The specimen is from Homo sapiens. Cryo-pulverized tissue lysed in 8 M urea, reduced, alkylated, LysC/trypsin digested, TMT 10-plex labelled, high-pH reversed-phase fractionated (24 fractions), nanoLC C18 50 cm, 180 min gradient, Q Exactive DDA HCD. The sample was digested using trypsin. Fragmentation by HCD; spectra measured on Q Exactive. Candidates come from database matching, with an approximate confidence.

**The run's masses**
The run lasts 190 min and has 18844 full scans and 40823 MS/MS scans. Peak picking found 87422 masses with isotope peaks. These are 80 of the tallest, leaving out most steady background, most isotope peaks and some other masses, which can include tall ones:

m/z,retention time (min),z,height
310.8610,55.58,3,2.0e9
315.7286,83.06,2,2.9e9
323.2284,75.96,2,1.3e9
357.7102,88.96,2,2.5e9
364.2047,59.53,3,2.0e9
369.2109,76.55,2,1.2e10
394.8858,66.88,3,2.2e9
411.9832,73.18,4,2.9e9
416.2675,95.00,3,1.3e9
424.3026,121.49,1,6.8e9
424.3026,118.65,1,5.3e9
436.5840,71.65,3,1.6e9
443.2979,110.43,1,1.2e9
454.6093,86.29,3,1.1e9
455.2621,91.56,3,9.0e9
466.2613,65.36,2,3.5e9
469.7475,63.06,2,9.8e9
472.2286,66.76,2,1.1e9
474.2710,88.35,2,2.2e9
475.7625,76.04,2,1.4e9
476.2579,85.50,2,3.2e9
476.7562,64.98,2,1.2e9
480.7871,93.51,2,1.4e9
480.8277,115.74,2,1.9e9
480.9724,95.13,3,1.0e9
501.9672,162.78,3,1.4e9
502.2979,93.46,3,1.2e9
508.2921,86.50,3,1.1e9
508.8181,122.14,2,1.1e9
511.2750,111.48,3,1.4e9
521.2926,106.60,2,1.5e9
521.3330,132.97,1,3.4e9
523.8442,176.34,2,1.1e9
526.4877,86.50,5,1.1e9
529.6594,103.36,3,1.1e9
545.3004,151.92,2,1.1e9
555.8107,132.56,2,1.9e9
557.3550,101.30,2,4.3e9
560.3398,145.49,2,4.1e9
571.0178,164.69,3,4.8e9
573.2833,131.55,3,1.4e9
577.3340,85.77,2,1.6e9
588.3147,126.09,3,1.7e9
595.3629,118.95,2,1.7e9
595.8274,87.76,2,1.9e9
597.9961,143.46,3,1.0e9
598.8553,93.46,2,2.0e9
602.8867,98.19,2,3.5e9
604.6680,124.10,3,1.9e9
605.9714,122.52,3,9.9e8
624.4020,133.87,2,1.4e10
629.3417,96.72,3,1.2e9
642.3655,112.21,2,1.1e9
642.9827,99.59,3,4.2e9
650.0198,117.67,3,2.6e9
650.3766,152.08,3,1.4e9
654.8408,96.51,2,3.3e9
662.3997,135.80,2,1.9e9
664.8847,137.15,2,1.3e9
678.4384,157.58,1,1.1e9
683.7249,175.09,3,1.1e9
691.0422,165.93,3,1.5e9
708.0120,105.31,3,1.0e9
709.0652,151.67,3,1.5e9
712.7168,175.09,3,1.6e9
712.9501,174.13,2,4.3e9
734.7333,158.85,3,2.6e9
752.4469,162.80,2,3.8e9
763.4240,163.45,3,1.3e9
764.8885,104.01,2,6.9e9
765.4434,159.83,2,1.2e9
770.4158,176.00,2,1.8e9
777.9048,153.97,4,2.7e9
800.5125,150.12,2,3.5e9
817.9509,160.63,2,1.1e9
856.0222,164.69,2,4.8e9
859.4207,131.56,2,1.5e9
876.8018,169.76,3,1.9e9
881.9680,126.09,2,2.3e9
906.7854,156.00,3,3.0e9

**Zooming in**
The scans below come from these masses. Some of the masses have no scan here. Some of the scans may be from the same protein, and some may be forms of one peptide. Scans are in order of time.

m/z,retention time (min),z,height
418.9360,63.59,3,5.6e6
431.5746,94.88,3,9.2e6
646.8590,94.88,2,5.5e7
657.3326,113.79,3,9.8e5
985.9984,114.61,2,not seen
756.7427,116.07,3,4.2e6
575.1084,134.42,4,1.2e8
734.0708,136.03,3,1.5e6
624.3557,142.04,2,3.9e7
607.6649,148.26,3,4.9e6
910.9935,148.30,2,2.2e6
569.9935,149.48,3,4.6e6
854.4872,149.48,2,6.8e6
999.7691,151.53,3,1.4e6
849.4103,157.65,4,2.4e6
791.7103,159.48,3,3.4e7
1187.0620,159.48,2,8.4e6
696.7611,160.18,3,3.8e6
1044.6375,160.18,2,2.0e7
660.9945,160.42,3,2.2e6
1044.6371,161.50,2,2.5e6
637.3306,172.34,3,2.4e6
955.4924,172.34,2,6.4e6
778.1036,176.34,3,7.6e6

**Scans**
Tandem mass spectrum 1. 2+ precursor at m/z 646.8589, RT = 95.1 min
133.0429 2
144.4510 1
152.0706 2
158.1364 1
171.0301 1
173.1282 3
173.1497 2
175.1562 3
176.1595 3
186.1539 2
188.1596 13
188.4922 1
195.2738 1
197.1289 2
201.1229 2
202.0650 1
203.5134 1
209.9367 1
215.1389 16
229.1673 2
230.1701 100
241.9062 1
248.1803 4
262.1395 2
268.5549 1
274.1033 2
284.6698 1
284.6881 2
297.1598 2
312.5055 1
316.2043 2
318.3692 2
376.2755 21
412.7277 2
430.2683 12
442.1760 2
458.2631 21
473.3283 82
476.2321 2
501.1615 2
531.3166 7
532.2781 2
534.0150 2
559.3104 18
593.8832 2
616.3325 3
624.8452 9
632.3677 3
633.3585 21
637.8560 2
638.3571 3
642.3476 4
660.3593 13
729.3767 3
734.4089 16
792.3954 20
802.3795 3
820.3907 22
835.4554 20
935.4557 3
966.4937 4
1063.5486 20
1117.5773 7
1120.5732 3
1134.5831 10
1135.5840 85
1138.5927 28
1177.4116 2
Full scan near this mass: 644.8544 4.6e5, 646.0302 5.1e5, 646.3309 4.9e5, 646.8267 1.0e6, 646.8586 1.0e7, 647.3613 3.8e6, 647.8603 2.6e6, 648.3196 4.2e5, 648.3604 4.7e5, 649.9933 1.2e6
What each peak is:
- y1 +K(+229.16), 376.2755
- y2 +P, 473.3283
- y3 +C(+57.02), 633.3585
- y4 +T, 734.4089
- y5 +T, 835.4554
- y6 +M, 966.4937
- b2 +(+229.16)-PM, 458.2631
- b3 +T, 559.3104
- b4 +T, 660.3593
- b5 +C(+57.02), 820.3907
- y3-NH3, 616.3325
- b4-H2O, 642.3476
- b5-H2O, 802.3795
- a2, 430.2683
- a3, 531.3166
- a4, 632.3677
- a5, 792.3954
- precursor-H2O++, 637.8560
- imm(C(cam)), 133.0429
- whole tag, 230.1701
- precursor-H2O++ isotope, 638.3571
Plausible peptides:
* (+229.16)-PMTTC(+57.02)PK(+229.16) (0.99)
Protein: Mucin-5AC (MUC5AC, P98088)

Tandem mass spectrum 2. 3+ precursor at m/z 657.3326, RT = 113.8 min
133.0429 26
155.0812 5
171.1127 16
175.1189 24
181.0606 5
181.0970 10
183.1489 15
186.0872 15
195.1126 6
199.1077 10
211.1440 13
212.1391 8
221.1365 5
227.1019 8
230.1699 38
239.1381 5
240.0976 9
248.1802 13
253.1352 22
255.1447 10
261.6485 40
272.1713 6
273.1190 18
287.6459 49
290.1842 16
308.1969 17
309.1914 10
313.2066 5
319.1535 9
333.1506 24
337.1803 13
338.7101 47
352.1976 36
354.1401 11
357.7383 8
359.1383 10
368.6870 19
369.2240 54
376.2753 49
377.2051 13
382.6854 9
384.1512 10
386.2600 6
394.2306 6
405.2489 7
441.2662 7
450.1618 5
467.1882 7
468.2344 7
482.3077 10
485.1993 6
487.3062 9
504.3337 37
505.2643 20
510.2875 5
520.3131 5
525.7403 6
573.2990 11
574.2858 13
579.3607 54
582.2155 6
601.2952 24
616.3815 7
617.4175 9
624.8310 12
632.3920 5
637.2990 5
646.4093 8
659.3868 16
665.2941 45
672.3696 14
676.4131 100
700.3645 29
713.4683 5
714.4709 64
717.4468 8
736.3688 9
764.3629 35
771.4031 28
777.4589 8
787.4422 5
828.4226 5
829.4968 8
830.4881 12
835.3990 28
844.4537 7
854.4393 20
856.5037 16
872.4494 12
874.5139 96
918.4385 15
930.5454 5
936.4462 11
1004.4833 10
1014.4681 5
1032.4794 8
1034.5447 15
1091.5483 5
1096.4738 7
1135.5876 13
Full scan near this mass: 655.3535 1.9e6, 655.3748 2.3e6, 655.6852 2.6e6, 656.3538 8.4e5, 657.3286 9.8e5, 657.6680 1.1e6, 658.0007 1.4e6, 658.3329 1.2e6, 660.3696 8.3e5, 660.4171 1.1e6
What each peak is:
- y1 +R, 175.1189
- y2 +P, 272.1713
- y3 +P, 369.2240
- y4 +L, 482.3077
- y5 +P, 579.3607
- y5++, 290.1842
- y6 +P, 676.4131
- y6++, 338.7101
- y7 +T, 777.4589
- y8 +P, 874.5139
- y9 +C(+57.02), 1034.5447
- y10 +T, 1135.5876
- b1 +(+229.16)-M(+15.99), 377.2051
- b2 +Q, 505.2643
- b3 +C(+57.02), 665.2941
- b4 +V, 764.3629
- b5 +A, 835.3990
- b6 +T, 936.4462
- b7 +C(+57.02), 1096.4738
- y2-NH3, 255.1447
- y3-NH3, 352.1976
- y6-NH3, 659.3868
- y8-H2O, 856.5037
- b2-CH4SO, 441.2662
- b3-CH4SO, 601.2952
- b4-CH4SO, 700.3645
- b5-CH4SO, 771.4031
- b6-CH4SO, 872.4494
- b6-H2O, 918.4385
- b7-CH4SO, 1032.4794
- a3, 637.2990
- a4, 736.3688
- internal VA, 171.1127
- internal PT-H2O, 181.0970
- internal PL-CO, 183.1489
- internal PP, 195.1126
- internal PT, 199.1077
- internal PL, 211.1440
- internal PPL, 308.1969
- internal TC(+57.02)P, 359.1383
- internal PPLP, 405.2489
- imm(C(cam)), 133.0429
- whole tag, 230.1699
Plausible peptides:
* (+229.16)-M(+15.99)QC(+57.02)VATC(+57.02)PTPPLPPR (0.99)
Protein: Mucin-5AC (MUC5AC, P98088)

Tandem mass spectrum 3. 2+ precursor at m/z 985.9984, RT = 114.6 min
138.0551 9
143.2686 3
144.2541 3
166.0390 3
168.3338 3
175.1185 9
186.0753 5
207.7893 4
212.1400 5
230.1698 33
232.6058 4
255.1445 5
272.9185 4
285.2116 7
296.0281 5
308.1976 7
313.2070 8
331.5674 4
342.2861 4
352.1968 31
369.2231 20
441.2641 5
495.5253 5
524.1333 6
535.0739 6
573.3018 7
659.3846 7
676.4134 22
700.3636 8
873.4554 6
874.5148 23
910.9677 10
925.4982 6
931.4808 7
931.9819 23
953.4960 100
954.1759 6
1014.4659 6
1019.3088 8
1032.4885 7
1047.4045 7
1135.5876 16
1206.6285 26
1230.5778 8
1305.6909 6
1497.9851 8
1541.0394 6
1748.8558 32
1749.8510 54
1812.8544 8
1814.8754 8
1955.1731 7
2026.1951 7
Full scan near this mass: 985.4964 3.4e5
What each peak is:
- y1 +R, 175.1185
- y3 +PP, 369.2231
- y6 +PPL, 676.4134
- y8 +PT, 874.5148
- y10 +TC(+57.02), 1135.5876
- y11 +A, 1206.6285
- y12 +V, 1305.6909
- y2-NH3, 255.1445
- y3-NH3, 352.1968
- y6-NH3, 659.3846
- b2-CH4SO, 441.2641
- b4-CH4SO, 700.3636
- b9-CH4SO, 1230.5778
- precursor-CH4SO++, 953.4960
- internal PPL, 308.1976
- whole tag, 230.1698
Plausible peptides:
* (+229.16)-M(+15.99)QC(+57.02)VATC(+57.02)PTPPLPPR isolated at M+1 (0.99)
Protein: Mucin-5AC (MUC5AC, P98088)

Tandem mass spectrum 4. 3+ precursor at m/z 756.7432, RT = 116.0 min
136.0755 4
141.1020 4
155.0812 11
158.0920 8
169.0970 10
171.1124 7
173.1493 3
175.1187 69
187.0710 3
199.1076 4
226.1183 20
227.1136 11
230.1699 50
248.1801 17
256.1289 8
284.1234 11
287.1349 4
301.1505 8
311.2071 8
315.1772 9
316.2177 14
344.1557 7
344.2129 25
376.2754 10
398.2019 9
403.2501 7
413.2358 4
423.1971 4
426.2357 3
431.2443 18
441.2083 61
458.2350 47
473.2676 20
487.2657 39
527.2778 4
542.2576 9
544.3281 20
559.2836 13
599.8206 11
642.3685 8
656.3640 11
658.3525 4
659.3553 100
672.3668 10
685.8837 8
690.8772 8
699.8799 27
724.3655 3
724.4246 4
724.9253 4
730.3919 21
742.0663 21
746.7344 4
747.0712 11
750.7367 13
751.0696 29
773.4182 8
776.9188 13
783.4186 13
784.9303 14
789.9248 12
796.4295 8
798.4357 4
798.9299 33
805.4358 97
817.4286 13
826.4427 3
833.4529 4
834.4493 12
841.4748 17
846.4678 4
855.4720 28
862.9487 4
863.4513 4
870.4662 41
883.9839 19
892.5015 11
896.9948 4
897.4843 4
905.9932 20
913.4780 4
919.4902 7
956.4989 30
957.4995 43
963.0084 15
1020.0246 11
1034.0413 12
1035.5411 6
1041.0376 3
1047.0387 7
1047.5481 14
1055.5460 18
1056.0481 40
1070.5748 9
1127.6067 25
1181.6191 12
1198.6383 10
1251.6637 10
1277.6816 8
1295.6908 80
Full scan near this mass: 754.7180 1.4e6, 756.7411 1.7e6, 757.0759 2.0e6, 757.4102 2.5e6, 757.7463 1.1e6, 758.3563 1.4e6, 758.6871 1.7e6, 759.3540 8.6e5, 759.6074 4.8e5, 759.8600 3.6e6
What each peak is:
- y1 +R, 175.1187
- y4 +PGE, 458.2350
- y5 +T, 559.2836
- y6 +L, 672.3668
- y7 +T, 773.4182
- y8 +P, 870.4662
- y9 +S, 957.4995
- y11 +GL, 1127.6067
- y13 +PA, 1295.6908
- y16++ +ASR, 805.4358
- y17++ +D, 862.9487
- y18++ +L, 919.4902
- y19++ +S, 963.0084
- b1 +(+229.16)-N, 344.2129
- b2 +S, 431.2443
- b3 +L, 544.3281
- b4 +D, 659.3553
- b5 +A, 730.3919
- b6 +S, 817.4286
- b7++ +R, 487.2657
- b8 +P, 1070.5748
- b10 +AG, 1198.6383
- b10++, 599.8206
- b11++ +L, 656.3640
- b12++ +S, 699.8799
- b14++ +PT, 798.9299
- b15++ +L, 855.4720
- b16++ +T, 905.9932
- b19++ +PGE, 1047.5481
- y1-NH3, 158.0920
- y2-NH3, 287.1349
- y3-NH3, 344.1557
- y4-NH3, 441.2083
- y5-NH3, 542.2576
- y13-H2O, 1277.6816
- y16-H2O++, 796.4295
- b2-H2O, 413.2358
- b7-NH3, 956.4989
- b8-NH3++, 527.2778
- b10-NH3, 1181.6191
- b12-H2O++, 690.8772
- b14-H2O++, 789.9248
- b15-H2O++, 846.4678
- b16-H2O++, 896.9948
- b16-NH3++, 897.4843
- a1, 316.2177
- a2, 403.2501
- precursor-H2O+++, 750.7367
- precursor-NH3+++, 751.0696
- internal PA-CO, 141.1020
- internal PG, 155.0812
- internal PA, 169.0970
- internal GL, 171.1124
- internal DA, 187.0710
- internal PT, 199.1076
- internal PAG, 226.1183
- internal TPG, 256.1289
- internal PGE, 284.1234
- internal ASR, 315.1772
- internal PAGLS, 426.2357
- whole tag, 230.1699
- y17++ isotope, 863.4513
Plausible peptides:
* (+229.16)-NSLDASRPAGLSPTLTPGER (0.99)
Protein: Transcription cofactor vestigial-like protein 4 (VGLL4, Q14135)

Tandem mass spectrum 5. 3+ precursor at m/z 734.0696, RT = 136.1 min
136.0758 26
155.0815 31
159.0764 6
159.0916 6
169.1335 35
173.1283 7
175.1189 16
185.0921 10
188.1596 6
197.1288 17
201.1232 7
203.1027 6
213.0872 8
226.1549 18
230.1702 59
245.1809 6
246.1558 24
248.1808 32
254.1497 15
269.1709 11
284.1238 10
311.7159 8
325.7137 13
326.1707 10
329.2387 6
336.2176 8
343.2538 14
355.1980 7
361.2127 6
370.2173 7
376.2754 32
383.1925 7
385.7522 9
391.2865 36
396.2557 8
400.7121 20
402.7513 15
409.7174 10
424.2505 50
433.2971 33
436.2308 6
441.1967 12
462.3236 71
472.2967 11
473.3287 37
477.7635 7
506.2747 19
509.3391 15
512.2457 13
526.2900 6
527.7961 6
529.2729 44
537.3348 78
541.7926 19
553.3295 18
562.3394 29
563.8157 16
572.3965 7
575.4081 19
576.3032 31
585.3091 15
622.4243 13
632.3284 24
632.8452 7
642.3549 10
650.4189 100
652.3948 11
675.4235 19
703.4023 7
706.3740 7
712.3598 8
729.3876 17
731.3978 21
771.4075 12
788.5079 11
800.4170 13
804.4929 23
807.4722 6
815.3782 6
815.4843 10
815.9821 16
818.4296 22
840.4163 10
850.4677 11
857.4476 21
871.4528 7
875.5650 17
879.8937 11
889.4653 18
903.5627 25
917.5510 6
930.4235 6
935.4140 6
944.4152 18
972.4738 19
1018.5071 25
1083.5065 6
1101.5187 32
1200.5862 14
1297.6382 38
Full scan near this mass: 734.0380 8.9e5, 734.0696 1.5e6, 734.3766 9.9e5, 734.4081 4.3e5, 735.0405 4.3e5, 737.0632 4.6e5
What each peak is:
- y1 +R, 175.1189
- y2 +A, 246.1558
- y5 +PGE, 529.2729
- y6 +L, 642.3549
- y7 +S, 729.3876
- y8 +Q, 857.4476
- y9 +D, 972.4738
- y10 +E, 1101.5187
- y11 +V, 1200.5862
- y12 +P, 1297.6382
- b2 +(+229.16)-GH, 424.2505
- b3 +L, 537.3348
- b3++, 269.1709
- b4 +L, 650.4189
- b4++, 325.7137
- b6 +PG, 804.4929
- b6++, 402.7513
- b7 +V, 903.5627
- y5-NH3, 512.2457
- y7-NH3, 712.3598
- y8-NH3, 840.4163
- y10-H2O, 1083.5065
- b13-NH3++, 771.4075
- a2, 396.2557
- a3, 509.3391
- a4, 622.4243
- a7, 875.5650
- internal PGV, 254.1497
- internal PGE, 284.1238
- internal PVE, 326.1707
- internal SLPG, 355.1980
- internal PVED, 441.1967
- whole tag, 230.1702
Plausible peptides:
* (+229.16)-GHLLPGVPVEDQSLPGEAR (0.99)
Protein: Isoform 4 of Microtubule-associated protein 4 (MAP4, P27816-4)

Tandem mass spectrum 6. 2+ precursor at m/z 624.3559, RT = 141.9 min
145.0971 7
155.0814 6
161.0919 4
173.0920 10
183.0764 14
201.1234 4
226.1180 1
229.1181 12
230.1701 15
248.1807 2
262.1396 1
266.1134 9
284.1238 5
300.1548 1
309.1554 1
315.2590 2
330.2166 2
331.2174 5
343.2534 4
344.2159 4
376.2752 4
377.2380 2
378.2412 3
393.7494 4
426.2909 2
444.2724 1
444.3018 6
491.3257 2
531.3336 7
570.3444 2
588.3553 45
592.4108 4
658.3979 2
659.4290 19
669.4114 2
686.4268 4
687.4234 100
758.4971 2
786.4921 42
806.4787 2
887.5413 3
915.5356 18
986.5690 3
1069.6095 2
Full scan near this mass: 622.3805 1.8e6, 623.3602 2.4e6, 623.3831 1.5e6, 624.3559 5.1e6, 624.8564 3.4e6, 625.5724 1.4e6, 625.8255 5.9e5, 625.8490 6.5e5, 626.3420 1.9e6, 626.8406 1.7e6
What each peak is:
- y2 +AA, 161.0919
- y3 +T, 262.1396
- b1 +(+229.16)-T, 331.2174
- b2 +L, 444.3018
- b3 +S, 531.3336
- b4 +G, 588.3553
- b5 +V, 687.4234
- b6 +V, 786.4921
- b7 +E, 915.5356
- b8 +A, 986.5690
- b2-H2O, 426.2909
- b4-H2O, 570.3444
- b5-H2O, 669.4114
- b9-H2O, 1069.6095
- a5, 659.4290
- a6, 758.4971
- a7, 887.5413
- internal AT-CO, 145.0971
- internal AT-H2O, 155.0814
- internal AT, 173.0920
- internal LS, 201.1234
- internal VE, 229.1181
- internal VEA, 300.1548
- whole tag, 230.1701
Plausible peptides:
* (+229.16)-TLSGVVEATAA (0.99)
Protein: Mucin-5AC (MUC5AC, P98088)

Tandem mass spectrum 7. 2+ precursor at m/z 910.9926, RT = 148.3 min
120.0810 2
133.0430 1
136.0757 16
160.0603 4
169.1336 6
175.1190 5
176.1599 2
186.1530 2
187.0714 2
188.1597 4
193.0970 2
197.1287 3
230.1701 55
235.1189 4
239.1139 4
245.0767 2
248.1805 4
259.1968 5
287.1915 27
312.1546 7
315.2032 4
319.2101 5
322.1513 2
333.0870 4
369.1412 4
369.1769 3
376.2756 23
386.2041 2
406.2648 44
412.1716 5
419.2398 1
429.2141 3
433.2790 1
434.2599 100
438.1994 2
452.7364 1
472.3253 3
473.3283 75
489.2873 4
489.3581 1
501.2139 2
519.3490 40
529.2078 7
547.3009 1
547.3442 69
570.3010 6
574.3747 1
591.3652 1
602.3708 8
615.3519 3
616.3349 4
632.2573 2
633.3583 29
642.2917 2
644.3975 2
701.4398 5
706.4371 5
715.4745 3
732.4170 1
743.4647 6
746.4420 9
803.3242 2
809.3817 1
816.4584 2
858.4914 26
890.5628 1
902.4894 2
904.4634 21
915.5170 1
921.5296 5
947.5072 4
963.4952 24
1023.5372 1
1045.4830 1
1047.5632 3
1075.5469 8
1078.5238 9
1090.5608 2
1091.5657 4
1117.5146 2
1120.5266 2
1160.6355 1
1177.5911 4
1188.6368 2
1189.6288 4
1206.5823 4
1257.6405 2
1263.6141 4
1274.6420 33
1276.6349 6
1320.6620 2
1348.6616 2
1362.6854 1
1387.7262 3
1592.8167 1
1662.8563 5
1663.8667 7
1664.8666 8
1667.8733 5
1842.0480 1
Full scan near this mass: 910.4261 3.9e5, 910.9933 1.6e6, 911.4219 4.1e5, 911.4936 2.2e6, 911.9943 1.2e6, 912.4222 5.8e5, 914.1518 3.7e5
What each peak is:
- y1 +K(+229.16), 376.2756
- y2 +P, 473.3283
- y3 +C(+57.02), 633.3583
- y4 +I, 746.4420
- y6 +GC(+57.02), 963.4952
- y7 +D, 1078.5238
- y8 +V, 1177.5911
- y9 +P, 1274.6420
- y10 +I, 1387.7262
- b1 +(+229.16)-G, 287.1915
- b2 +F, 434.2599
- b3 +I, 547.3442
- b4 +P, 644.3975
- b5 +V, 743.4647
- b6 +D, 858.4914
- b7 +G, 915.5170
- b8 +C(+57.02), 1075.5469
- b9 +I, 1188.6368
- b10 +C(+57.02), 1348.6616
- y3-H2O, 615.3519
- y3-NH3, 616.3349
- a1, 259.1968
- a2, 406.2648
- a3, 519.3490
- a5, 715.4745
- a9, 1160.6355
- a10, 1320.6620
- internal PV-CO, 169.1336
- internal PV, 197.1287
- internal PVD, 312.1546
- internal DGC(+57.02), 333.0870
- internal PVDG, 369.1769
- internal PVDGC(+57.02), 529.2078
- internal PVDGC(+57.02)I, 642.2917
- imm(F), 120.0810
- imm(C(cam)), 133.0430
- whole tag, 230.1701
Plausible peptides:
* (+229.16)-GFIPVDGC(+57.02)IC(+57.02)PK(+229.16) (0.99)
Protein: Mucin-5AC (MUC5AC, P98088)

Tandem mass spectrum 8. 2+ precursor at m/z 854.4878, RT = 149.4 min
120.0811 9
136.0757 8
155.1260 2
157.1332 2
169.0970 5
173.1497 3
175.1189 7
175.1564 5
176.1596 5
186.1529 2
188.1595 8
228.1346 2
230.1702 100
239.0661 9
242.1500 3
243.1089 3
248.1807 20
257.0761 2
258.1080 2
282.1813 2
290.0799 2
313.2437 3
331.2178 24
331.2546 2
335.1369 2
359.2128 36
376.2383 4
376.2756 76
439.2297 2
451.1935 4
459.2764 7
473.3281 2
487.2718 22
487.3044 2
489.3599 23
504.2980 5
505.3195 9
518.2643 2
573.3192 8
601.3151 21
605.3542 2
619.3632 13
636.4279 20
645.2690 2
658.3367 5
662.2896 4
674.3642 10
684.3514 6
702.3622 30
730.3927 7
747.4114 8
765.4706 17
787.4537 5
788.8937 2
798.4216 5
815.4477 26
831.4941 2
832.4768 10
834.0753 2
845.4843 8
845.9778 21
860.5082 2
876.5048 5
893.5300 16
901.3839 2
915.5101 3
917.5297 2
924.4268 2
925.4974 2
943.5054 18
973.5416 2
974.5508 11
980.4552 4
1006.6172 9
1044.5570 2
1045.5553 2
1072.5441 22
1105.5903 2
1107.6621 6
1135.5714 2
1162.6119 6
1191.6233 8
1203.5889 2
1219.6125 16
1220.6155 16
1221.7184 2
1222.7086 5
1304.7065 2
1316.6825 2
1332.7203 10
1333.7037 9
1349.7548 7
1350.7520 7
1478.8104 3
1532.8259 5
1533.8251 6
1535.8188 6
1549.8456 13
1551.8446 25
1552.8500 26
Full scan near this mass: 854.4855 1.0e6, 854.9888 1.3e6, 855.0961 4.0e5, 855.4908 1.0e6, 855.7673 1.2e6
What each peak is:
- y1 +K(+229.16), 376.2756
- y2 +L, 489.3599
- y3 +F, 636.4279
- y4 +E, 765.4706
- y5 +Q, 893.5300
- y6 +L, 1006.6172
- y7 +T, 1107.6621
- y9 +QN, 1349.7548
- b1 +(+229.16)-E, 359.2128
- b2 +Q, 487.2718
- b3 +N, 601.3151
- b4 +T, 702.3622
- b5 +L, 815.4477
- b6 +Q, 943.5054
- b7 +E, 1072.5441
- b8 +F, 1219.6125
- y5-NH3, 876.5048
- b4-H2O, 684.3514
- b5-NH3, 798.4216
- b6-H2O, 925.4974
- a1, 331.2178
- a2, 459.2764
- a3, 573.3192
- a4, 674.3642
- a5, 787.4537
- a6, 915.5101
- a7, 1044.5570
- a8, 1191.6233
- precursor-H2O++, 845.4843
- precursor-NH3++, 845.9778
- internal LQ, 242.1500
- internal QN, 243.1089
- internal QE, 258.1080
- internal LQEF, 518.2643
- imm(F), 120.0811
- whole tag, 230.1702
- a7 isotope, 1045.5553
- b8 isotope, 1220.6155
- y9 isotope, 1350.7520
Plausible peptides:
* (+229.16)-EQNTLQEFLK(+229.16) (0.99)
Protein: SH3 domain-binding glutamic acid-rich-like protein 3 (SH3BGRL3, Q9H299)

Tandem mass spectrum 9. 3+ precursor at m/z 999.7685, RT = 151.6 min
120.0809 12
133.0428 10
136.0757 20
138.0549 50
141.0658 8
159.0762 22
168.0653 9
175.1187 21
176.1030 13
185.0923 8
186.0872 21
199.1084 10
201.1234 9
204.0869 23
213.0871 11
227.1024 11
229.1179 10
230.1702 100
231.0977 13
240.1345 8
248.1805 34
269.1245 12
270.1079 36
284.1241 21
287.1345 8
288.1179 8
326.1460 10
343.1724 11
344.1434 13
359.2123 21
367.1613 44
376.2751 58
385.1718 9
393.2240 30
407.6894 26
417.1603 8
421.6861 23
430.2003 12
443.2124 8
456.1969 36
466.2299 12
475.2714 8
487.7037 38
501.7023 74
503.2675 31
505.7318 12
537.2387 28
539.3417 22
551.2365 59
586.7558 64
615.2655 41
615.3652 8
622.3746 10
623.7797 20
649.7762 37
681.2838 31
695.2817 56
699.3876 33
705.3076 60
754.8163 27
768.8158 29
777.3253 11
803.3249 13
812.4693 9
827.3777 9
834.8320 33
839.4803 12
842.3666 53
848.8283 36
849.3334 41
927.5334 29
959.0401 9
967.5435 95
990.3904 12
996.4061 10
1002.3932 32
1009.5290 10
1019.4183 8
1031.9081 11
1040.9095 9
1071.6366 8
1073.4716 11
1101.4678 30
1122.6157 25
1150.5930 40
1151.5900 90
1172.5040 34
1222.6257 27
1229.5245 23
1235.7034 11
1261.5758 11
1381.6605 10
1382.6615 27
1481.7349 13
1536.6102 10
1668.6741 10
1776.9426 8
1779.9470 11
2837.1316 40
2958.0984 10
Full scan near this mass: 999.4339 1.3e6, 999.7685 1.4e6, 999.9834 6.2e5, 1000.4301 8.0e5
What each peak is:
- b4, 705.3076
- b5 +H, 842.3666
- b5++, 421.6861
- b6 +C(+57.02), 1002.3932
- b6++, 501.7023
- b7 +V, 1101.4678
- b7++, 551.2365
- b8 +A, 1172.5040
- b8++, 586.7558
- b9 +G, 1229.5245
- b9++, 615.2655
- b10++ +C(+57.02), 695.2817
- b11 +F, 1536.6102
- b11++, 768.8158
- b12++ +C(+57.02), 848.8283
- b15++ +PEG, 990.3904
- b16++ +T, 1040.9095
- y2-H2O, 159.0762
- y3-H2O, 287.1345
- y3-NH3, 288.1179
- b16-H2O++, 1031.9081
- a7, 1073.4716
- internal PEG, 284.1241
- internal LDD, 344.1434
- internal PEGT, 385.1718
- internal VLDD, 443.2124
- imm(F), 120.0809
- imm(C(cam)), 133.0428
- whole tag, 230.1702
- b12++ isotope, 849.3334
Plausible peptides:
* (+229.16)-AC(+57.02)EDHC(+57.02)VAGC(+57.02)FC(+57.02)PEGTVLDDIGQTG (0.85)
* something else (0.15)
Protein: Mucin-5AC (MUC5AC, P98088)

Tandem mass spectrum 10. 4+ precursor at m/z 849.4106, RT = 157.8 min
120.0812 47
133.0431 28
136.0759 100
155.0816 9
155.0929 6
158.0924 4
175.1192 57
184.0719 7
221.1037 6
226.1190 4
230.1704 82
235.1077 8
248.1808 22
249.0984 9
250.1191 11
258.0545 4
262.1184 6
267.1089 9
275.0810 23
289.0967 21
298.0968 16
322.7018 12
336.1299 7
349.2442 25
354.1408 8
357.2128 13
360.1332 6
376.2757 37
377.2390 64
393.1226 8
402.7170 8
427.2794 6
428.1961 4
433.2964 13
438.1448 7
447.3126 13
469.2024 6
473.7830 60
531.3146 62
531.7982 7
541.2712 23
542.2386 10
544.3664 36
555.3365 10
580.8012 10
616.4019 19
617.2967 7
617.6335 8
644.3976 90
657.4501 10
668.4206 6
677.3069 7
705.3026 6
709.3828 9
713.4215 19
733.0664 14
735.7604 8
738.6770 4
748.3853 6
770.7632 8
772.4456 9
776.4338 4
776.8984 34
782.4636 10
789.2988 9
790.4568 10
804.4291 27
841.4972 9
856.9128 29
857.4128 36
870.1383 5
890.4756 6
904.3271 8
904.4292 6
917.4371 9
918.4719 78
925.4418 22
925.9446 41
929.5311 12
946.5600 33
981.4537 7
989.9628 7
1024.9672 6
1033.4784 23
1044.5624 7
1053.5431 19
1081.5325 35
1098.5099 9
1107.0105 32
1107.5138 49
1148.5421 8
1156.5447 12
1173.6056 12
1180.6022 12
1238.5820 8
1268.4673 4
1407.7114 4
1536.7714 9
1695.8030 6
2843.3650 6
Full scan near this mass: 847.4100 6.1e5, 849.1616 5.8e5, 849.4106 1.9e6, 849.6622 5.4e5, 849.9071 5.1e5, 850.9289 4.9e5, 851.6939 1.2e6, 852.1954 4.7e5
What each peak is:
- y1 +R, 175.1192
- y7, 946.5600
- y7++, 473.7830
- y12++, 748.3853
- y13++ +G, 776.8984
- y14++ +C(+57.02), 856.9128
- y15++ +H, 925.4418
- y15+++, 617.2967
- y16++ +E, 989.9628
- y17++ +S, 1033.4784
- y18++ +F, 1107.0105
- y19++ +V, 1156.5447
- b1 +(+229.16)-F, 377.2390
- b3 +PG, 531.3146
- b4 +L, 644.3976
- b5 +C(+57.02), 804.4291
- b6 +N, 918.4719
- b7 +Y, 1081.5325
- b8 +V, 1180.6022
- y1-NH3, 158.0924
- y3-NH3, 427.2794
- y4-NH3, 555.3365
- y5-NH3, 668.4206
- y6-NH3, 782.4636
- y7-NH3, 929.5311
- y8-NH3, 1044.5624
- y9-NH3, 1173.6056
- y11-NH3, 1407.7114
- y14-NH3, 1695.8030
- y16-NH3++, 981.4537
- y17-NH3++, 1024.9672
- y18-NH3++, 1098.5099
- a1, 349.2442
- a4, 616.4019
- a5, 776.4338
- a6, 890.4756
- a7, 1053.5431
- internal PG, 155.0816
- internal FS, 235.1077
- internal EH-H2O, 249.0984
- internal FN, 262.1184
- internal EH, 267.1089
- internal C(+57.02)N, 275.0810
- internal C(+57.02)GA, 289.0967
- internal HC(+57.02), 298.0968
- internal SEH-H2O, 336.1299
- internal SEH, 354.1408
- internal C(+57.02)GAA, 360.1332
- internal PGLC(+57.02), 428.1961
- internal C(+57.02)NY, 438.1448
- internal PGLC(+57.02)N, 542.2386
- internal PGLC(+57.02)NY, 705.3026
- imm(F), 120.0812
- imm(C(cam)), 133.0431
- imm(Y), 136.0759
- whole tag, 230.1704
- y15+++ isotope, 617.6335
- y14++ isotope, 857.4128
- y15++ isotope, 925.9446
- y18++ isotope, 1107.5138
Plausible peptides:
* (+229.16)-FPGLC(+57.02)NYVFSEHC(+57.02)GAAYEDFNIQLRR isolated at M+2 (0.99)
Protein: Mucin-5AC (MUC5AC, P98088)

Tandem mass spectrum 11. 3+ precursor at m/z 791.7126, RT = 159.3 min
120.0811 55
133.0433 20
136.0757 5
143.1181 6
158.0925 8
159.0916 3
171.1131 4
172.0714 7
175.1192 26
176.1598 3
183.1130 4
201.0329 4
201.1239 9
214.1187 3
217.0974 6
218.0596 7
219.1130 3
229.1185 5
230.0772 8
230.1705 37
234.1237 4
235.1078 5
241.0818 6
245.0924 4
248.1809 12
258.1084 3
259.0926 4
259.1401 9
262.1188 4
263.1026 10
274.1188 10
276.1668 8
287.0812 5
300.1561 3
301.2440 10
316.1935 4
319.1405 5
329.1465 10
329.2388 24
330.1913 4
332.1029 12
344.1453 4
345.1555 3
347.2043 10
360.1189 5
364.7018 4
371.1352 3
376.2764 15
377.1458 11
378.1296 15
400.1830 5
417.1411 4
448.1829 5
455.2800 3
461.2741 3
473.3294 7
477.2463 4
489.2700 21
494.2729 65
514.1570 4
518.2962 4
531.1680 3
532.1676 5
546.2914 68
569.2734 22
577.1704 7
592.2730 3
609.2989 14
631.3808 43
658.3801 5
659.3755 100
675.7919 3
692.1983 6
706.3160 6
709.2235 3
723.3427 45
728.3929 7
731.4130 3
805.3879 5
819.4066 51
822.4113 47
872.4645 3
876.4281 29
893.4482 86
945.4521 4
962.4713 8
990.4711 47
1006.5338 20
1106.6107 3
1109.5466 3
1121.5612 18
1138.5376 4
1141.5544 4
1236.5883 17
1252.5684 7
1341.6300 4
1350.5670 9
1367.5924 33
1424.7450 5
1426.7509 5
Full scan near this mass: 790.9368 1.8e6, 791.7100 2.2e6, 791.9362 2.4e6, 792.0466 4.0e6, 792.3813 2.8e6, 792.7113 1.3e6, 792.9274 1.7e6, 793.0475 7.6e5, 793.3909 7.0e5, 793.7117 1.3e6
What each peak is:
- y1 +R, 175.1192
- y2 +T, 276.1668
- y3 +A, 347.2043
- y4 +F, 494.2729
- y5 +D, 609.2989
- y6 +N, 723.3427
- y7 +V, 822.4113
- y8 +A, 893.4482
- y9 +I, 1006.5338
- y10 +D, 1121.5612
- y11 +D, 1236.5883
- b1 +(+229.16)-V, 329.2388
- b2 +C(+57.02), 489.2700
- b3 +G, 546.2914
- b4 +L, 659.3755
- b5 +C(+57.02), 819.4066
- b6 +G, 876.4281
- b7 +N, 990.4711
- b9 +FD, 1252.5684
- b10 +D, 1367.5924
- y1-NH3, 158.0925
- y2-NH3, 259.1401
- y4-NH3, 477.2463
- y5-NH3, 592.2730
- y6-NH3, 706.3160
- y7-NH3, 805.3879
- b10-NH3, 1350.5670
- a1, 301.2440
- a2, 461.2741
- a3, 518.2962
- a4, 631.3808
- a7, 962.4713
- internal GL-CO, 143.1181
- internal GL, 171.1131
- internal GN, 172.0714
- internal DI-CO, 201.1239
- internal VN, 214.1187
- internal C(+57.02)G, 218.0596
- internal FA, 219.1130
- internal DI, 229.1185
- internal ND, 230.0772
- internal NF-CO, 234.1237
- internal FD-CO, 235.1078
- internal NF, 262.1188
- internal FD, 263.1026
- internal DIA, 300.1561
- internal GNF, 319.1405
- internal VND, 329.1465
- internal C(+57.02)GN, 332.1029
- internal DDI, 344.1453
- internal NFD, 377.1458
- internal FDD, 378.1296
- internal AVND, 400.1830
- internal NDFA, 448.1829
- imm(F), 120.0811
- imm(C(cam)), 133.0433
- whole tag, 230.1705
Plausible peptides:
* (+229.16)-VC(+57.02)GLC(+57.02)GNFDDIAVNDFATR (0.99)
Protein: Mucin-5AC (MUC5AC, P98088)

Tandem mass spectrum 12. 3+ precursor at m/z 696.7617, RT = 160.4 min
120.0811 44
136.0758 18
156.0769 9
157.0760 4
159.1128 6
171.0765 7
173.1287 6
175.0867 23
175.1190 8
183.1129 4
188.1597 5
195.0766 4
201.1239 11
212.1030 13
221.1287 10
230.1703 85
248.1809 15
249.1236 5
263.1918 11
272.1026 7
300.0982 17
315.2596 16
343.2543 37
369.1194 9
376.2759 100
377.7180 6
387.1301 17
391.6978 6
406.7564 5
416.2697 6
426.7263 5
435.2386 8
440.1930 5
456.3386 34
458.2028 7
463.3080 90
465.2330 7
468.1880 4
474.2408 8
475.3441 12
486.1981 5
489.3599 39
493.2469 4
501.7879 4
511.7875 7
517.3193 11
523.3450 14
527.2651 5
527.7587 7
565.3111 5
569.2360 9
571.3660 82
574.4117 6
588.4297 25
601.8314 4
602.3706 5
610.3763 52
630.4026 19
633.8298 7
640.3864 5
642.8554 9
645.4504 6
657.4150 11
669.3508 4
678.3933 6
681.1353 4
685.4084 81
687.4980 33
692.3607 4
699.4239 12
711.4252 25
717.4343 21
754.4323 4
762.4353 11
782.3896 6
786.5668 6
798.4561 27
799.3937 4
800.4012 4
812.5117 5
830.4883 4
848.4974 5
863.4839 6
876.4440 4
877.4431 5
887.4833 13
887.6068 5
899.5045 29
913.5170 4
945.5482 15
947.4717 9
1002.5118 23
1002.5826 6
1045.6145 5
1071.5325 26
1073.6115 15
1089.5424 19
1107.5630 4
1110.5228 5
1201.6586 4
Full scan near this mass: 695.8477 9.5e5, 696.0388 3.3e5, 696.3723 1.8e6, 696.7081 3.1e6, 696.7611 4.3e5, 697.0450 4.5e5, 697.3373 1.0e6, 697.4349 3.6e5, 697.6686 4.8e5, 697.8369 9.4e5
What each peak is:
- y1 +K(+229.16), 376.2759
- y2 +I, 489.3599
- y3 +V, 588.4297
- y4 +V, 687.4980
- y5 +V, 786.5668
- y6 +T, 887.6068
- b2 +(+229.16)-SV, 416.2697
- b3 +T, 517.3193
- b4 +L, 630.4026
- b5 +S, 717.4343
- b7 +LD, 945.5482
- b9 +GA, 1073.6115
- b10 +Q, 1201.6586
- b5-H2O, 699.4239
- b6-H2O, 812.5117
- a9, 1045.6145
- whole tag, 230.1703
Plausible peptides:
* (+229.16)-SVTLSLDGAQTVVVIK(+229.16) (0.99)
Protein: Mucin-5AC (MUC5AC, P98088)

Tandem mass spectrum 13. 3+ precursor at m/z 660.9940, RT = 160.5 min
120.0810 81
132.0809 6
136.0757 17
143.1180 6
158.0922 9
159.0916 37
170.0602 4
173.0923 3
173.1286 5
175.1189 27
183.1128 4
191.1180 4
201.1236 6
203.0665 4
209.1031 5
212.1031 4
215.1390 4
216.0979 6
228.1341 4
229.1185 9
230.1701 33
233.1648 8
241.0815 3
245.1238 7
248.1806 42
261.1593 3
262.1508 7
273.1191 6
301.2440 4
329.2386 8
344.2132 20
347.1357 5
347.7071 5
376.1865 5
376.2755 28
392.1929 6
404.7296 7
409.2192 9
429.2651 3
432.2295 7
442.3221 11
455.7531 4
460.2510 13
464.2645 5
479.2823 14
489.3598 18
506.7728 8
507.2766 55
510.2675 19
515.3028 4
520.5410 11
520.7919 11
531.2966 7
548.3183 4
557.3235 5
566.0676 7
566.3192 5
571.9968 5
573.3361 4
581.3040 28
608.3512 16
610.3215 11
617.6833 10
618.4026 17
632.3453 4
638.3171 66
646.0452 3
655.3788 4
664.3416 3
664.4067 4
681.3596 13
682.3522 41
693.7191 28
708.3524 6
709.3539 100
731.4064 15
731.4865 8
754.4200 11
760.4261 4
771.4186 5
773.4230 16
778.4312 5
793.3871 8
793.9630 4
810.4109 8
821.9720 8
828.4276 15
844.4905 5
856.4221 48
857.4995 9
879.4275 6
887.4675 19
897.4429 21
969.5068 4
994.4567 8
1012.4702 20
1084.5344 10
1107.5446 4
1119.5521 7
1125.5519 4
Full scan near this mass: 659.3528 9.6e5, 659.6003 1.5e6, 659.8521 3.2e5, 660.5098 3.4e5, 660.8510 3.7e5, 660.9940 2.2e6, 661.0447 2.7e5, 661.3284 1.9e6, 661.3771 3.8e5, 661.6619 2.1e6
What each peak is:
- y1 +R, 175.1189
- y2 +S, 262.1508
- y3 +F, 409.2192
- y4 +T, 510.2675
- y5 +A, 581.3040
- y6 +T, 682.3522
- y7 +Q, 810.4109
- y8 +S, 897.4429
- y9 +D, 1012.4702
- y10 +L, 1125.5519
- b1 +(+229.16)-N, 344.2132
- b2 +Y, 507.2766
- b3 +M, 638.3171
- b4 +A, 709.3539
- b5 +F, 856.4221
- b6 +L, 969.5068
- b7 +D, 1084.5344
- y1-NH3, 158.0922
- y2-NH3, 245.1238
- y3-NH3, 392.1929
- y6-H2O, 664.3416
- y7-NH3, 793.3871
- y8-H2O, 879.4275
- y9-H2O, 994.4567
- y10-H2O, 1107.5446
- a2, 479.2823
- a3, 610.3215
- a4, 681.3596
- a5, 828.4276
- internal TA, 173.0923
- internal LD-CO, 201.1236
- internal DS, 203.0665
- internal SQ, 216.0979
- internal LD, 229.1185
- internal FL-CO, 233.1648
- internal FL, 261.1593
- internal FLD, 376.1865
- imm(F), 120.0810
- imm(Y), 136.0757
- whole tag, 230.1701
Plausible peptides:
* (+229.16)-NYMAFLDSQTATFSR (0.99)
Protein: Elongator complex protein 1 (ELP1, O95163)

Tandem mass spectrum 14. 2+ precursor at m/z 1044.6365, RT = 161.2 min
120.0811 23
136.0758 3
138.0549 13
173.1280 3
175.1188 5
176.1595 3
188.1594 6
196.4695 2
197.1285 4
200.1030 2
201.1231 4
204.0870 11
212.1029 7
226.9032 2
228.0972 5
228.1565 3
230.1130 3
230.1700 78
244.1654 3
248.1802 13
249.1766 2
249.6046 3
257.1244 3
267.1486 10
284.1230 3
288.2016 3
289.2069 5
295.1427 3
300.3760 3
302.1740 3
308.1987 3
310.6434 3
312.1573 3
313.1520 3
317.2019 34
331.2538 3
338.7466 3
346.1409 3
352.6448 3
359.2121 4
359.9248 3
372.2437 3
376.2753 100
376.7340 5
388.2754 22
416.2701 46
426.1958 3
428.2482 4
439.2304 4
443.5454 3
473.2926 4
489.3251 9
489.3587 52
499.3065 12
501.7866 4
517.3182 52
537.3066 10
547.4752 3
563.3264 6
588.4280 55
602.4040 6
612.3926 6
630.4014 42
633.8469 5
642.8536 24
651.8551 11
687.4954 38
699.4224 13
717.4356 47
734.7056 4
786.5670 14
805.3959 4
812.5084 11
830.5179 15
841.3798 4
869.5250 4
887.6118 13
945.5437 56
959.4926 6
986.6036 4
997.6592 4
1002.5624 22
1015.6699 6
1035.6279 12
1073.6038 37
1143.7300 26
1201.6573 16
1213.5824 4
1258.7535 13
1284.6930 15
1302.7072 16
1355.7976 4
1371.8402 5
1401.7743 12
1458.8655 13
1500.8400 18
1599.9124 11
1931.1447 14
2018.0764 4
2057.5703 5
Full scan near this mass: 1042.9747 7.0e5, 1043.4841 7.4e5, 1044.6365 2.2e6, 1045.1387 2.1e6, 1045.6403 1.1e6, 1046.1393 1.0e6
The same neutral mass as scan 12, in a different charge state. The peaks in common include scan 12's b9, b10, y1, y2, y3, y4, y5 and y6.
What each peak is:
- y1 +K(+229.16), 376.2753
- y2 +I, 489.3587
- y3 +V, 588.4280
- y4 +V, 687.4954
- y5 +V, 786.5670
- y6 +T, 887.6118
- y7 +Q, 1015.6699
- y9 +GA, 1143.7300
- y10 +D, 1258.7535
- y11 +L, 1371.8402
- y12 +S, 1458.8655
- b1 +(+229.16)-S, 317.2019
- b2 +V, 416.2701
- b3 +T, 517.3182
- b4 +L, 630.4014
- b5 +S, 717.4356
- b6 +L, 830.5179
- b7 +D, 945.5437
- b8 +G, 1002.5624
- b9 +A, 1073.6038
- b10 +Q, 1201.6573
- b11 +T, 1302.7072
- b12 +V, 1401.7743
- b13 +V, 1500.8400
- b14 +V, 1599.9124
- y7-H2O, 997.6592
- b3-H2O, 499.3065
- b4-H2O, 612.3926
- b5-H2O, 699.4224
- b6-H2O, 812.5084
- b11-H2O, 1284.6930
- a1, 289.2069
- a2, 388.2754
- a3, 489.3251
- a4, 602.4040
- precursor-H2O++, 1035.6279
- internal VT-CO, 173.1280
- internal AQ, 200.1030
- internal VT, 201.1231
- internal QT-H2O, 212.1029
- internal QT, 230.1130
- internal GAQ, 257.1244
- internal QTVV, 428.2482
- whole tag, 230.1700
Plausible peptides:
* (+229.16)-SVTLSLDGAQTVVVIK(+229.16) (0.99)
Protein: Mucin-5AC (MUC5AC, P98088)

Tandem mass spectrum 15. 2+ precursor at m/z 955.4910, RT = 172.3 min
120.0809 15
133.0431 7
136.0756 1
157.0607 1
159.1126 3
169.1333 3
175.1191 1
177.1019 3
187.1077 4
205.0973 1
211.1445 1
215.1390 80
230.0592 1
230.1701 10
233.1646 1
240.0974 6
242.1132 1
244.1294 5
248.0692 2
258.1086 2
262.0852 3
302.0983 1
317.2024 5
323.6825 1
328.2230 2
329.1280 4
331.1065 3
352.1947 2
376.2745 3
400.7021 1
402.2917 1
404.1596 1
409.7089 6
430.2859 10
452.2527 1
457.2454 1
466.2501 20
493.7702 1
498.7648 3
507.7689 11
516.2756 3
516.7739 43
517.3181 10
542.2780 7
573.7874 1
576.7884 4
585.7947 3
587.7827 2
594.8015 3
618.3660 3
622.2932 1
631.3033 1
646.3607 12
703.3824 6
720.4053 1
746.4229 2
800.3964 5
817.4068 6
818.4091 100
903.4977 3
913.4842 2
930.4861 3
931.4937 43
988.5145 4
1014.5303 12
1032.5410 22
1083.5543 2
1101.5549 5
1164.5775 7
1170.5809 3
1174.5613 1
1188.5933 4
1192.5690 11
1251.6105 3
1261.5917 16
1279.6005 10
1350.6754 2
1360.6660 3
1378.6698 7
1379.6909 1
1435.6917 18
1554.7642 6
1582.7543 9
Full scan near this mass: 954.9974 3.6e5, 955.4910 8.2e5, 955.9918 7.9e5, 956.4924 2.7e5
What each peak is:
- y2 +PV, 215.1390
- y3 +I, 328.2230
- b1 +(+229.16)-S, 317.2024
- b2 +L, 430.2859
- b3 +S, 517.3181
- b4 +E, 646.3607
- b5 +G, 703.3824
- b6 +D, 818.4091
- b7 +I, 931.4937
- b8 +T, 1032.5410
- b9 +C(+57.02), 1192.5690
- b10 +S, 1279.6005
- b11 +V, 1378.6698
- b12 +G, 1435.6917
- b13 +F, 1582.7543
- b6-H2O, 800.3964
- b7-H2O, 913.4842
- b8-H2O, 1014.5303
- b9-H2O, 1174.5613
- b10-H2O, 1261.5917
- b11-H2O, 1360.6660
- a2, 402.2917
- a4, 618.3660
- a7, 903.4977
- a9, 1164.5775
- a10, 1251.6105
- a11, 1350.6754
- a13, 1554.7642
- internal SV-CO, 159.1126
- internal GF-CO, 177.1019
- internal SV, 187.1077
- internal GF, 205.0973
- internal IP, 211.1445
- internal C(+57.02)S-H2O, 230.0592
- internal SVG, 244.1294
- internal C(+57.02)S, 248.0692
- internal TC(+57.02), 262.0852
- internal EGD, 302.0983
- internal C(+57.02)SVG, 404.1596
- imm(F), 120.0809
- imm(C(cam)), 133.0431
- whole tag, 230.1701
Plausible peptides:
* (+229.16)-SLSEGDITC(+57.02)SVGFIPV (0.99)
Protein: Mucin-5AC (MUC5AC, P98088)

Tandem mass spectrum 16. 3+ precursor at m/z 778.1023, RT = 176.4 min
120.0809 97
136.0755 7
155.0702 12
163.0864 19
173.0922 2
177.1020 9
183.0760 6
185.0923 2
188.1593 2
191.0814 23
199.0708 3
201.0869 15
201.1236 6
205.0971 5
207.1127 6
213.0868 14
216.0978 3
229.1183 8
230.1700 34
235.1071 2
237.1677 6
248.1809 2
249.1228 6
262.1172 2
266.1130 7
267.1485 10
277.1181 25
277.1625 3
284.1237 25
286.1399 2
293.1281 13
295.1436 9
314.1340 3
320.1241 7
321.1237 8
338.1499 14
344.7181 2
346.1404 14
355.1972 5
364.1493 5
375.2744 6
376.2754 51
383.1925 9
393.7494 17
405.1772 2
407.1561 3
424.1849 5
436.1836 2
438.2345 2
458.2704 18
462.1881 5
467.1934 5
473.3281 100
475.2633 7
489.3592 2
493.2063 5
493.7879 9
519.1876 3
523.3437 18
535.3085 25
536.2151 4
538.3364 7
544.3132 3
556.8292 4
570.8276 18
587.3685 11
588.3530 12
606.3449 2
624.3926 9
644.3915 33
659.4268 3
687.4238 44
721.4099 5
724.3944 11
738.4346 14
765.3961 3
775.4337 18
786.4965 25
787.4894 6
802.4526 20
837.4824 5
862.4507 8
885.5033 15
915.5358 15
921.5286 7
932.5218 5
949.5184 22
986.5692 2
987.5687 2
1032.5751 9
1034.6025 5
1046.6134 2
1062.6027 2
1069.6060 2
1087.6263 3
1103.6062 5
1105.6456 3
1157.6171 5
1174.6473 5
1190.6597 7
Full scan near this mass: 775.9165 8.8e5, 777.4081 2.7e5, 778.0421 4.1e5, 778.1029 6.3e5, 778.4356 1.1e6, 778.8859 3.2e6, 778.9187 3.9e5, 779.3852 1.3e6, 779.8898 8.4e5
Compared with scan 6, the neutral mass is about 1084.59 Da heavier. Recurring here: scan 6's b4, b5, b6, b7 and b8.
What each peak is:
- y1 +K(+229.16), 376.2754
- y2 +F, 523.3437
- y3 +T, 624.3926
- y4 +N, 738.4346
- y5 +F, 885.5033
- y6 +F, 1032.5751
- y7 +A, 1103.6062
- y8 +A, 1174.6473
- b4, 588.3530
- b5 +V, 687.4238
- b6 +V, 786.4965
- b7 +E, 915.5358
- b8 +A, 986.5692
- b9 +T, 1087.6263
- y4-NH3, 721.4099
- y8-NH3, 1157.6171
- y12-NH3++, 765.3961
- b9-H2O, 1069.6060
- a5, 659.4268
- imm(F), 120.0809
- whole tag, 230.1700
- b8 isotope, 987.5687
Plausible peptides:
* (+229.16)-TLSGVVEATAAAFFNTFK(+229.16) (0.99)
Protein: Mucin-5AC (MUC5AC, P98088)

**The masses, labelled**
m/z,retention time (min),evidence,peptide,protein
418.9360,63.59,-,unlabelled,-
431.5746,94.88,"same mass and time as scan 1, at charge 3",(+229.16)-PMTTC(+57.02)PK(+229.16),MUC5AC
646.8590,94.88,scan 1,(+229.16)-PMTTC(+57.02)PK(+229.16),MUC5AC
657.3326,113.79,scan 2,(+229.16)-M(+15.99)QC(+57.02)VATC(+57.02)PTPPLPPR,MUC5AC
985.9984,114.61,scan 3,(+229.16)-M(+15.99)QC(+57.02)VATC(+57.02)PTPPLPPR isolated at M+1,MUC5AC
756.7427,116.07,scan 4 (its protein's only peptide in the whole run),(+229.16)-NSLDASRPAGLSPTLTPGER,VGLL4 (rests on one peptide)
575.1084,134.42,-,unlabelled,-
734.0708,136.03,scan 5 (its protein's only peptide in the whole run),(+229.16)-GHLLPGVPVEDQSLPGEAR,MAP4 (rests on one peptide)
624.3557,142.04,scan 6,(+229.16)-TLSGVVEATAA,MUC5AC
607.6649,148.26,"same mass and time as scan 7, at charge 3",(+229.16)-GFIPVDGC(+57.02)IC(+57.02)PK(+229.16),MUC5AC
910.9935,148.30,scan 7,(+229.16)-GFIPVDGC(+57.02)IC(+57.02)PK(+229.16),MUC5AC
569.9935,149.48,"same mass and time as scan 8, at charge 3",(+229.16)-EQNTLQEFLK(+229.16),SH3BGRL3
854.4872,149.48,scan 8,(+229.16)-EQNTLQEFLK(+229.16),SH3BGRL3
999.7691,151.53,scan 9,(+229.16)-AC(+57.02)EDHC(+57.02)VAGC(+57.02)FC(+57.02)PEGTVLDDIGQTG,MUC5AC
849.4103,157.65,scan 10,(+229.16)-FPGLC(+57.02)NYVFSEHC(+57.02)GAAYEDFNIQLRR isolated at M+2,MUC5AC
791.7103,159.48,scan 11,(+229.16)-VC(+57.02)GLC(+57.02)GNFDDIAVNDFATR,MUC5AC
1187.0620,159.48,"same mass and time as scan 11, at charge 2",(+229.16)-VC(+57.02)GLC(+57.02)GNFDDIAVNDFATR,MUC5AC
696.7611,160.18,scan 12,(+229.16)-SVTLSLDGAQTVVVIK(+229.16),MUC5AC
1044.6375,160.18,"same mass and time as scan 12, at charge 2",(+229.16)-SVTLSLDGAQTVVVIK(+229.16),MUC5AC
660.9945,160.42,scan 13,(+229.16)-NYMAFLDSQTATFSR,ELP1
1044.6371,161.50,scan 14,(+229.16)-SVTLSLDGAQTVVVIK(+229.16),MUC5AC
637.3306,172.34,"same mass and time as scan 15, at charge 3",(+229.16)-SLSEGDITC(+57.02)SVGFIPV,MUC5AC
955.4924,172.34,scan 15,(+229.16)-SLSEGDITC(+57.02)SVGFIPV,MUC5AC
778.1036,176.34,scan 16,(+229.16)-TLSGVVEATAAAFFNTFK(+229.16),MUC5AC

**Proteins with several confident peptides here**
- Scans 1, 2, 3, 6, 7, 9, 10, 11, 12, 14, 15 and 16: 10 peptides of Mucin-5AC (MUC5AC, P98088). These scans cover residues 99-124, 363-387, 489-504, 584-601, 700-706, 723-745, 1032-1050 and 1222-1236 of its 5654 residues.